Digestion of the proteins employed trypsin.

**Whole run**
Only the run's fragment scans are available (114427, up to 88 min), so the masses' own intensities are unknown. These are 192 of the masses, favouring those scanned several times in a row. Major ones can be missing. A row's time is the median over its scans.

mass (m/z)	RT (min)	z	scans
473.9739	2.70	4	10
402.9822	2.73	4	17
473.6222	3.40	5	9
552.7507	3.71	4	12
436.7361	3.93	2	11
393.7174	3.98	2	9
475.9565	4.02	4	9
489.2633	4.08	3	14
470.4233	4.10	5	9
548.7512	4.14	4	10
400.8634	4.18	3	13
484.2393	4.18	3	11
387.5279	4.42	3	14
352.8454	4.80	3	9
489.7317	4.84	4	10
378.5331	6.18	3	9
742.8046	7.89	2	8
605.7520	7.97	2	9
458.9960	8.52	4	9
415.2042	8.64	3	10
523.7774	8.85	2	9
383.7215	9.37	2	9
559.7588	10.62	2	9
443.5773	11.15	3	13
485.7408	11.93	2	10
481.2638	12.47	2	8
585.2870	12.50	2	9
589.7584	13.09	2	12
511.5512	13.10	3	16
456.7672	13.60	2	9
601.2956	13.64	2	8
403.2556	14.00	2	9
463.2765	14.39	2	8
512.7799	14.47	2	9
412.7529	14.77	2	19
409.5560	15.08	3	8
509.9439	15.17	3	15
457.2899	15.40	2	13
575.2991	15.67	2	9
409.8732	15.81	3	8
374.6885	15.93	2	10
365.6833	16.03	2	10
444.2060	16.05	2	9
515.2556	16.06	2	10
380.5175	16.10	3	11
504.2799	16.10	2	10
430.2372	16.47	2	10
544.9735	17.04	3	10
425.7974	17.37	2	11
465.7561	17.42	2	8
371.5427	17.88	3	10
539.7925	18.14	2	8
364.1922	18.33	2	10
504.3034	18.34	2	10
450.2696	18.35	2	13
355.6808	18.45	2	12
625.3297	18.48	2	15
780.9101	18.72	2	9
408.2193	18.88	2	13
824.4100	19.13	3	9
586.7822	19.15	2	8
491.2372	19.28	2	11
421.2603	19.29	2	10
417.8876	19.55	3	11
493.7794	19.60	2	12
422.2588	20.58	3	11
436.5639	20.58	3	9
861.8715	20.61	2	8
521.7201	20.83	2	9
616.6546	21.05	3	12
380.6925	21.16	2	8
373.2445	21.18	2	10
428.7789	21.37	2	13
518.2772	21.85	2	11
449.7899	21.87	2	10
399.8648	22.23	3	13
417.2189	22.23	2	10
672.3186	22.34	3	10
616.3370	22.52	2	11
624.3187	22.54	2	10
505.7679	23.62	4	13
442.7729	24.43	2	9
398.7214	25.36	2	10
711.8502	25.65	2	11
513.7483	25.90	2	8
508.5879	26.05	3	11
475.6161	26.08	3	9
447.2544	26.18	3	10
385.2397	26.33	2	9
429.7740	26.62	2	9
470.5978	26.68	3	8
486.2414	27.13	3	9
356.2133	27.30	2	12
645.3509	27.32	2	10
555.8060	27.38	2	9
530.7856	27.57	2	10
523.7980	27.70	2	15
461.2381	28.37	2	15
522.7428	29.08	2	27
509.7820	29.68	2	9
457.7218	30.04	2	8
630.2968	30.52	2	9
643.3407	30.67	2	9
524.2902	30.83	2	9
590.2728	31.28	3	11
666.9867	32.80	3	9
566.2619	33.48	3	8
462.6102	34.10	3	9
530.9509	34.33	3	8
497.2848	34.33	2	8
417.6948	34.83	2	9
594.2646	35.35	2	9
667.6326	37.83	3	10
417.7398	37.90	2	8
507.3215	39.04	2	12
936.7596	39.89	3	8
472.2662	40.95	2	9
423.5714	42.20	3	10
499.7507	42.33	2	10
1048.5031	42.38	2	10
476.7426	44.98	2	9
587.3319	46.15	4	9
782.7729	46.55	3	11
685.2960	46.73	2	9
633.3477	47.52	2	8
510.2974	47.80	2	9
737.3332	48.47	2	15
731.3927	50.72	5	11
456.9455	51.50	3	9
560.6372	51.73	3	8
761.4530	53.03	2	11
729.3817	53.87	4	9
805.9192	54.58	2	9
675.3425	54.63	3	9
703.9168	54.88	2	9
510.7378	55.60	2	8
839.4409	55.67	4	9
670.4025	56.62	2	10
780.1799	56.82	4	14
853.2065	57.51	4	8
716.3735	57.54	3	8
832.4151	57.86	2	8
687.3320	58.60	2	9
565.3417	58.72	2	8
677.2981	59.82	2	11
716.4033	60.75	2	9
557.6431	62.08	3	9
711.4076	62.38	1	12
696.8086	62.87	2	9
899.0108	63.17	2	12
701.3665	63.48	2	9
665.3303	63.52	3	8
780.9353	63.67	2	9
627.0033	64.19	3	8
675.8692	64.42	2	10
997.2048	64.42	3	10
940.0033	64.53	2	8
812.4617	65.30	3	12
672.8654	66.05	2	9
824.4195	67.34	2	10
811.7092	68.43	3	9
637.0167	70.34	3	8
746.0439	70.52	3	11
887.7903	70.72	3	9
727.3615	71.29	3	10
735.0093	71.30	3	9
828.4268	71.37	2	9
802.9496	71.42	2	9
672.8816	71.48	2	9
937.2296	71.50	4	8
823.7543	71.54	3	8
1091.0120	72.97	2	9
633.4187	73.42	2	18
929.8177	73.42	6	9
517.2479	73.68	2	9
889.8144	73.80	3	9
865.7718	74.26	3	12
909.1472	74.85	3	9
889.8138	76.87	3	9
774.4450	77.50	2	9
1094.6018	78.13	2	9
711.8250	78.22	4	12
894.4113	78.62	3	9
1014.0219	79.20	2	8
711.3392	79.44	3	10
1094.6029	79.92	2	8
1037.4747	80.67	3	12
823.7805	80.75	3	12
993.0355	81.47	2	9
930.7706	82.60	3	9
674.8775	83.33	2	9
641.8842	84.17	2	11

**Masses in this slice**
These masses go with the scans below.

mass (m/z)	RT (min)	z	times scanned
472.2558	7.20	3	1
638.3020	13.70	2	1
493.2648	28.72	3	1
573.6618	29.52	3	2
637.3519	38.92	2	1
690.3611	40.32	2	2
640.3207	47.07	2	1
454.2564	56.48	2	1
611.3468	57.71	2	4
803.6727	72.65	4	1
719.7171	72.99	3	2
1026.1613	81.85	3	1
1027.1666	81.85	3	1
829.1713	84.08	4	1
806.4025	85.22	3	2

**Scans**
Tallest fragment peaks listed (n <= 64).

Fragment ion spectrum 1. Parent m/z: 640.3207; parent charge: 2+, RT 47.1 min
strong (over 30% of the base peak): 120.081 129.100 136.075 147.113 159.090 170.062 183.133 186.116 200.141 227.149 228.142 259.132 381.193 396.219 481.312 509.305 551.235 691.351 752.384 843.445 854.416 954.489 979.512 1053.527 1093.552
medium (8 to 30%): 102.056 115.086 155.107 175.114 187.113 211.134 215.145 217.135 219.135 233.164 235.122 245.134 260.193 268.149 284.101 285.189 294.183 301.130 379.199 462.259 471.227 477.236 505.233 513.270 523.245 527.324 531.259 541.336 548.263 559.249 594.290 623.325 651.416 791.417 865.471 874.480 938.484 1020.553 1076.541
Explained peaks: 147.113 is y1, 294.183 is y2, 752.384 is y6, 865.471 is y7, 979.512 is y8, 1093.552 is y9, 301.130 is b2, 1076.541 is y9-NH3, 284.101 is b2-NH3, 623.325 is b5-H2O, 102.056 is immonium E, 120.081 is immonium F, 159.090 is immonium W
Sequence: WNNLLEESFK [high]

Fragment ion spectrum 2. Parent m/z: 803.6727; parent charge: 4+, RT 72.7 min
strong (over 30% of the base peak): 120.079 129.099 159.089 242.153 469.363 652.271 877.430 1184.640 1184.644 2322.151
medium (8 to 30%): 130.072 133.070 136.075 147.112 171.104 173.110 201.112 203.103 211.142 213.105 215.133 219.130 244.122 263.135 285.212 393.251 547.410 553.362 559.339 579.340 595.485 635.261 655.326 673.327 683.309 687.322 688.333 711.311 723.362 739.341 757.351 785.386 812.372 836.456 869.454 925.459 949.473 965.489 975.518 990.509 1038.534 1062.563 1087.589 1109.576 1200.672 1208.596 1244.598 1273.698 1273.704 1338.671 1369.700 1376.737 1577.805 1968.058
Explained peaks: 147.112 is y1, 723.362 is y7, 836.456 is y8, 965.489 is y9, 1062.563 is y20^2, 211.142 is b2, 1087.589 is b12, 1208.596 is y11-H2O, 655.326 is y12-H2O^2, 1968.058 is b21-NH3, 120.079 is immonium F, 136.075 is immonium Y
Sequence: LPLVGGHEGAGVVVAKGENVTNFEIGDYAGIK at M+1 [very low]; alternatively LPLVGGHEGAGVVVAKGEN[+0.9840]VTNFEIGDYAGIK [very low]; alternatively LPLVGGHEGAGVVVAKGENVTN[+0.9840]FEIGDYAGIK [very low]

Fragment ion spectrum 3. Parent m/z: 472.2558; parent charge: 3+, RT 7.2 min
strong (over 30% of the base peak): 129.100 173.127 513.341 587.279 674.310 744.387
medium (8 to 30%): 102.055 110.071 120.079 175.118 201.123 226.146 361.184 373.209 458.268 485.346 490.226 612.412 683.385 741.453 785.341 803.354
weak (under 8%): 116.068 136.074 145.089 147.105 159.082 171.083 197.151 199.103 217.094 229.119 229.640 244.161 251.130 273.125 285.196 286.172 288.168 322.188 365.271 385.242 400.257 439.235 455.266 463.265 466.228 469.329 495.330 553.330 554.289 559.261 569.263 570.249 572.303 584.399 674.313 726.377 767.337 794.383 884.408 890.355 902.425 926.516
Explained peaks: 175.118 is y1, 361.184 is y3, 490.226 is y4, 587.279 is y5, 674.310 is y6, 803.354 is y7, 902.425 is y8, 400.257 is b4, 513.341 is b5, 612.412 is b6, 741.453 is b7, 569.263 is y5-H2O, 570.249 is y5-NH3, 785.341 is y7-H2O, 884.408 is y8-H2O, 495.330 is b5-H2O, 485.346 is a5, 201.123 is VT internal, 229.119 is VE internal, 385.242 is VTAI internal, 102.055 is immonium E
Sequence: KVTAIVESPEGER [high]

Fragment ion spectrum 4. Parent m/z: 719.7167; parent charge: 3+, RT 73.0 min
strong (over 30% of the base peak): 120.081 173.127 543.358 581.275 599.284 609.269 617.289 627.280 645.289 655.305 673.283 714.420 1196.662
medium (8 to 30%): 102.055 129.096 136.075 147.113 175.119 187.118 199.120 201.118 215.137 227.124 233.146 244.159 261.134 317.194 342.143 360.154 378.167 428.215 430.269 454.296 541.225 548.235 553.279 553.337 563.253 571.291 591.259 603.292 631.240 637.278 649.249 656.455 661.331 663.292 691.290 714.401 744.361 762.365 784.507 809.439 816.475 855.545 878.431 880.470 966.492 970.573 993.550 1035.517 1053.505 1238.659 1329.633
Explained peaks: 147.113 is y1, 454.296 is y4, 714.420 is y6, 966.492 is b8, 1329.633 is b11, 1035.517 is b9-H2O, 102.055 is immonium E, 120.081 is immonium F, 136.075 is immonium Y
Sequence: KVIDFFSESFEIPYPLPK at M+1 [medium]

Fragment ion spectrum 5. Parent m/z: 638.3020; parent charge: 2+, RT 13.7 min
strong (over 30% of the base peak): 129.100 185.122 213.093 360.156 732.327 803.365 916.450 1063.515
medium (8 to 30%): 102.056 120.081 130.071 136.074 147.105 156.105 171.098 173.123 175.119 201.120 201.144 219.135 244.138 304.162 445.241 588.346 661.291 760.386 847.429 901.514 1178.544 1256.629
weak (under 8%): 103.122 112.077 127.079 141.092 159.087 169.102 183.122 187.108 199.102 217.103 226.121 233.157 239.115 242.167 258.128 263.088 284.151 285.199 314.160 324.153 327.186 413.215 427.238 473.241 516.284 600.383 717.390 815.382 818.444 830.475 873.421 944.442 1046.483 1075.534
Explained peaks: none made
Sequence: not identified

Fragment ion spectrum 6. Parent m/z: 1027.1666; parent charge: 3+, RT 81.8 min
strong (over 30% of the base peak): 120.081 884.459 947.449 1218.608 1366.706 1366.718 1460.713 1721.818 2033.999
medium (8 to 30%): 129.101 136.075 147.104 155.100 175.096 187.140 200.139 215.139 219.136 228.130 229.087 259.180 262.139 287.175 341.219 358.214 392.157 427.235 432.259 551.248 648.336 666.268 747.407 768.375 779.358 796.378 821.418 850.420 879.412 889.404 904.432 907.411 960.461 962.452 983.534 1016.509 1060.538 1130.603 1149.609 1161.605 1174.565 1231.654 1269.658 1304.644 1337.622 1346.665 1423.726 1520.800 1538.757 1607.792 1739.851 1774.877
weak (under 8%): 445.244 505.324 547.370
Explained peaks: 551.248 is y5, 666.268 is y6, 779.358 is y7, 947.449 is y9, 1060.538 is y10, 1161.605 is y11, 1218.608 is y12, 1346.665 is y13, 1460.713 is y14, 1607.792 is y15, 392.157 is b3, 796.378 is b7, 129.101 is y1-H2O, 962.452 is b9-H2O, 1304.644 is b12-H2O, 768.375 is a7, 120.081 is immonium F, 136.075 is immonium Y
Sequence: NNYFGLSPSQITFFNQGTLPALDMSGEK at M+3 [fairly high]

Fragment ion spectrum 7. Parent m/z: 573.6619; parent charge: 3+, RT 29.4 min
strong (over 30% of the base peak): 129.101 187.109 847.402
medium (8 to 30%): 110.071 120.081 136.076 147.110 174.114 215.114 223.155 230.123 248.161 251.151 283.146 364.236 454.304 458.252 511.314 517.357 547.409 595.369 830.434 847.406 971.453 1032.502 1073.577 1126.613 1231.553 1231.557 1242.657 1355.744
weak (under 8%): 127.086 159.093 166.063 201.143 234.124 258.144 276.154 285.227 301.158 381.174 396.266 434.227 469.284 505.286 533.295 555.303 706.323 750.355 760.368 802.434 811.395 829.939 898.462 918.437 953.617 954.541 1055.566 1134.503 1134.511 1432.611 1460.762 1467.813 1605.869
Explained peaks: 750.355 is y6, 847.406 is y7, 1242.657 is y11, 1355.744 is y12, 1605.869 is y14, 251.151 is b2, 364.236 is b3, 223.155 is a2, 110.071 is immonium H, 120.081 is immonium F
Sequence: LHILPLGKPEFNGQR [high]

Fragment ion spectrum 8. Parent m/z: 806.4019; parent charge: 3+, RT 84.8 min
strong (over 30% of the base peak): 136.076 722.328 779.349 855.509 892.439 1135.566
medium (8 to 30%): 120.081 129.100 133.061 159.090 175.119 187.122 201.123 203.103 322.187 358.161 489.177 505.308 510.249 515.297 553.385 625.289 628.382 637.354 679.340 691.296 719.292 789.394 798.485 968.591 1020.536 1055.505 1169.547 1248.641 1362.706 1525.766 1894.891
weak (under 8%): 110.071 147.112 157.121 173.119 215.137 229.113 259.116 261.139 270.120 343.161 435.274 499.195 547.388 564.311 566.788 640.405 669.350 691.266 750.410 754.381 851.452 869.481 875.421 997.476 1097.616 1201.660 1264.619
Explained peaks: 175.119 is y1, 510.249 is y4, 625.289 is y5, 722.328 is y6, 779.349 is y7, 892.439 is y8, 1055.505 is y9, 1169.547 is y10, 322.187 is b3, 435.274 is b4, 564.311 is b5, 679.340 is b6, 1020.536 is b9, 1135.566 is b10, 1248.641 is b11, 1362.706 is b12, 1525.766 is b13, 875.421 is y8-NH3, 1264.619 is y11-H2O, 754.381 is b13-H2O^2, 343.161 is DLN internal, 358.161 is IED internal, 110.071 is immonium H, 120.081 is immonium F, 136.076 is immonium Y
Sequence: AHLIEDVIEDLNYLGPDGFMR [high]

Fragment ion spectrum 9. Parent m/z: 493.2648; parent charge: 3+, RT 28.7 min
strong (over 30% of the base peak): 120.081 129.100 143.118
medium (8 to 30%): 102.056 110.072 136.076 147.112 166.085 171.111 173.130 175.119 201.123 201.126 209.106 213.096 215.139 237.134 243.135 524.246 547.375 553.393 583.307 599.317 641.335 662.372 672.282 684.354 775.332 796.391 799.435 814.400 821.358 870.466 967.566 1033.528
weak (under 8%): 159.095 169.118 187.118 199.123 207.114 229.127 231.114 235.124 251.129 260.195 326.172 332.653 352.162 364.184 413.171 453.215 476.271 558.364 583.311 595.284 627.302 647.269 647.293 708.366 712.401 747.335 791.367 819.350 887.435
Explained peaks: 147.112 is y1, 260.195 is y2, 599.317 is y5, 712.401 is y6, 799.435 is y7, 870.466 is y8, 1033.528 is y9, 243.135 is b2, 326.172 is b3-H2O, 215.139 is a2, 102.056 is immonium E, 110.072 is immonium H, 136.076 is immonium Y
Sequence: IETVYASLDSHLK at M+2 [high]

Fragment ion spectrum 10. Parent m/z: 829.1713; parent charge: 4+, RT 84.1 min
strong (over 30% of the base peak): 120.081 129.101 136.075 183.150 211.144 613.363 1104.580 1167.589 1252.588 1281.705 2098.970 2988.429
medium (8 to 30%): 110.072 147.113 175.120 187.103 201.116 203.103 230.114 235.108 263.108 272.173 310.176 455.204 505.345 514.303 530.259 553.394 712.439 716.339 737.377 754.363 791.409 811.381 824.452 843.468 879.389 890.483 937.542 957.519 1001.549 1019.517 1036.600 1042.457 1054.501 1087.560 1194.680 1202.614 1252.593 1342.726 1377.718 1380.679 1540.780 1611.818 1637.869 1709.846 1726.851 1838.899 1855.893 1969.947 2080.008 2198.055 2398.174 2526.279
Explained peaks: 147.113 is y1, 310.176 is y2, 530.259 is y4, 879.389 is y7, 1042.457 is y8, 1252.588 is y10, 1380.679 is y11, 1709.846 is y14, 1838.899 is y15, 1969.947 is y16, 2098.970 is y17, 2198.055 is y18, 2398.174 is y20, 2988.429 is y25, 211.144 is b2, 1001.549 is b9, 1342.726 is b12, 737.377 is b13^2, 129.101 is y1-H2O, 183.150 is a2, 235.108 is YA internal, 110.072 is immonium H, 136.075 is immonium Y
Sequence: LPLPDLHQSLVEMEESLKPLYYADGYYK at M+2 [high]

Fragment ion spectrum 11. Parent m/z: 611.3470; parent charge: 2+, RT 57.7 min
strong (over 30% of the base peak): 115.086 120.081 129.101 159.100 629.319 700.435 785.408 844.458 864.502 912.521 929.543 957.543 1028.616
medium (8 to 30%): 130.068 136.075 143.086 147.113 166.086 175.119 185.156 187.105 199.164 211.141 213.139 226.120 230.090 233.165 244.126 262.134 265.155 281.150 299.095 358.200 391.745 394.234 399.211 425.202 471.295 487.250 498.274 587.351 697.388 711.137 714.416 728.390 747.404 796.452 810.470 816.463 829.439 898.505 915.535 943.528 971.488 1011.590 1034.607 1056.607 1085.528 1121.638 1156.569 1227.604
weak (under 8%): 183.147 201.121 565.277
Explained peaks: 166.086 is y1, 265.155 is y2, 244.126 is b2, 487.250 is b4, 697.388 is b6, 844.458 is b7, 957.543 is b8, 1056.607 is b9, 226.120 is b2-H2O, 816.463 is a7, 929.543 is a8, 1028.616 is a9, 471.295 is PLFL internal, 120.081 is immonium F
Sequence: KDDKPLFLVF [high]

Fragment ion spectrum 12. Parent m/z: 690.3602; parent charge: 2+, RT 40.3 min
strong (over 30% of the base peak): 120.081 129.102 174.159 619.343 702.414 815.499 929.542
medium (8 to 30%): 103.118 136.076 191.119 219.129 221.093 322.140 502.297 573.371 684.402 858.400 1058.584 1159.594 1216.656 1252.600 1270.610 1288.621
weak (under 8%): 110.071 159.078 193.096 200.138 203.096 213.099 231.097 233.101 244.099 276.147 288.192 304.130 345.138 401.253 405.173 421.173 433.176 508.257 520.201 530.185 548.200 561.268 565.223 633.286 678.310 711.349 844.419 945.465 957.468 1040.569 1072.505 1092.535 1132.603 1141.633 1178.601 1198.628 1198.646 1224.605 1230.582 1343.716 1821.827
Explained peaks: 573.371 is y5, 702.414 is y6, 815.499 is y7, 929.542 is y8, 1058.584 is y9, 1216.656 is y11, 221.093 is b2, 322.140 is b3, 565.223 is b5, 678.310 is b6, 684.402 is y6-H2O, 1040.569 is y9-H2O, 1198.646 is y11-H2O, 304.130 is b3-H2O, 433.176 is b4-H2O, 548.200 is b5-NH3, 193.096 is a2, 159.078 is GT internal, 231.097 is TE internal, 345.138 is TEN internal, 136.076 is immonium Y
Sequence: YGTENIEATILR [high]

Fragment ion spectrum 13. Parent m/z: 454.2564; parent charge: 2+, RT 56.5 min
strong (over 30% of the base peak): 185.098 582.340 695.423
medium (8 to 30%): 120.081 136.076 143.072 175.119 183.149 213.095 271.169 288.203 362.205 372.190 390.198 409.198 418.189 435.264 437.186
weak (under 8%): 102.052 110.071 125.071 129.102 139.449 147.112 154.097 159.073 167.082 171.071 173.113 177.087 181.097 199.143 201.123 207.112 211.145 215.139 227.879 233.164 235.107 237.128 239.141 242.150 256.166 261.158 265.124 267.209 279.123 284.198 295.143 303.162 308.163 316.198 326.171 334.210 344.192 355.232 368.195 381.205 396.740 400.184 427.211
Explained peaks: 175.119 is y1, 288.203 is y2, 582.340 is y4, 695.423 is y5, 396.740 is y6^2, 326.171 is b3, 308.163 is b3-H2O, 183.149 is PI-CO internal, 211.145 is PI internal, 233.164 is IF-CO internal, 261.158 is IF internal, 295.143 is FF internal, 120.081 is immonium F
Sequence: DPIFFLR [fairly high]

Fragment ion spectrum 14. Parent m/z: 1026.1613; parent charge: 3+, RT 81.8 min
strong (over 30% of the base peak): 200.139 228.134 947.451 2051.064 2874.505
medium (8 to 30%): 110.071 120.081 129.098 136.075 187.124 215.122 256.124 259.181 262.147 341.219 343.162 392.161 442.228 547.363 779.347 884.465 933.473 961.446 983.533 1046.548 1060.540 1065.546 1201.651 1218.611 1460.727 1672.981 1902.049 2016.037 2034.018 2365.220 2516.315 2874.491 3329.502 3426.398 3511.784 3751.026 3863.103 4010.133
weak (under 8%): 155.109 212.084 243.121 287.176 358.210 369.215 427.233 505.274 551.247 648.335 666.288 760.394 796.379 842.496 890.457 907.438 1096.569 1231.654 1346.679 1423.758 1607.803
Explained peaks: 551.247 is y5, 666.288 is y6, 779.347 is y7, 947.451 is y9, 1060.540 is y10, 1218.611 is y12, 1346.679 is y13, 1460.727 is y14, 1607.803 is y15, 392.161 is b3, 796.379 is b7, 369.215 is GTLP internal, 120.081 is immonium F, 136.075 is immonium Y
Sequence: NNYFGLSPSQITFFNQGTLPALDMSGEK [fairly high]

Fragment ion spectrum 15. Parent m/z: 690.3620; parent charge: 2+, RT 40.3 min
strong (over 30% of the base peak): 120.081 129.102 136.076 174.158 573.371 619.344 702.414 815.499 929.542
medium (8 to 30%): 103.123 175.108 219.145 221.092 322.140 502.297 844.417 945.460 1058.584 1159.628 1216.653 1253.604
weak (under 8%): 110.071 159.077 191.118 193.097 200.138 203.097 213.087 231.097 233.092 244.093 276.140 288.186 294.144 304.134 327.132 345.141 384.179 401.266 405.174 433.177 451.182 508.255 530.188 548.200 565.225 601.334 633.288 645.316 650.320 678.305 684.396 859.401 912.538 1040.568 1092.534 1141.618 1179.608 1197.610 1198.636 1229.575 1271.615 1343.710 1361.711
Same precursor as scan 12 and at about the same time. The peaks in common include that scan's b5, b6, y5, y6, y7, y8, y9 and y11.
Explained peaks: 573.371 is y5, 702.414 is y6, 815.499 is y7, 929.542 is y8, 1058.584 is y9, 1159.628 is y10, 1216.653 is y11, 221.092 is b2, 322.140 is b3, 451.182 is b4, 565.225 is b5, 678.305 is b6, 1040.568 is y9-H2O, 1141.618 is y10-H2O, 1198.636 is y11-H2O, 548.200 is b5-NH3, 193.097 is a2, 294.144 is a3, 159.077 is GT internal, 213.087 is TE-H2O internal, 231.097 is TE internal, 244.093 is EN internal, 327.132 is TEN-H2O internal, 345.141 is TEN internal, 136.076 is immonium Y
Sequence: YGTENIEATILR [high]

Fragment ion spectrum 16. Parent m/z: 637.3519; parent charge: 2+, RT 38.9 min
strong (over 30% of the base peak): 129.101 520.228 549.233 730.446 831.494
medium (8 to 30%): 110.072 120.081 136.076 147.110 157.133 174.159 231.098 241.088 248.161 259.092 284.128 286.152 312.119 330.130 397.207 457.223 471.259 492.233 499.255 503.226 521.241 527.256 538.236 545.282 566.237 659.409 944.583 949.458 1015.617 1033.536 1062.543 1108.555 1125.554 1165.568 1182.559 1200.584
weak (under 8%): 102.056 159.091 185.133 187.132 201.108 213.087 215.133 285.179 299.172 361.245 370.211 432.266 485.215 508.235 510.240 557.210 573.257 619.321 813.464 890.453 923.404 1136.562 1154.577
Explained peaks: 248.161 is y2, 361.245 is y3, 659.409 is y6, 730.446 is y7, 831.494 is y8, 944.583 is y9, 1015.617 is y10, 259.092 is b2, 330.130 is b3, 312.119 is b3-H2O, 102.056 is a1, 231.098 is a2, 299.172 is AIN internal, 370.211 is AINA internal
Sequence: EEAITAINALTK [high]

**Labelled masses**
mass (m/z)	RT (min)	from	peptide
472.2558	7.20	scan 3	KVTAIVESPEGER
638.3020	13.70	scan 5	unassigned
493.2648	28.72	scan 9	IETVYASLDSHLK at M+2
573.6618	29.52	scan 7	LHILPLGKPEFNGQR
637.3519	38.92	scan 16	EEAITAINALTK
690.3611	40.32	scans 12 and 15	YGTENIEATILR
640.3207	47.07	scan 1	WNNLLEESFK
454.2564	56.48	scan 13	DPIFFLR
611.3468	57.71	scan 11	KDDKPLFLVF
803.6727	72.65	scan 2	LPLVGGHEGAGVVVAKGENVTNFEIGDYAGIK at M+1 (only a guess)
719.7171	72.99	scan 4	KVIDFFSESFEIPYPLPK at M+1 (uncertain)
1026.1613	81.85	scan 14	NNYFGLSPSQITFFNQGTLPALDMSGEK
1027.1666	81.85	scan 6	NNYFGLSPSQITFFNQGTLPALDMSGEK at M+3
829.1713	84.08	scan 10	LPLPDLHQSLVEMEESLKPLYYADGYYK at M+2
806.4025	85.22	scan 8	AHLIEDVIEDLNYLGPDGFMR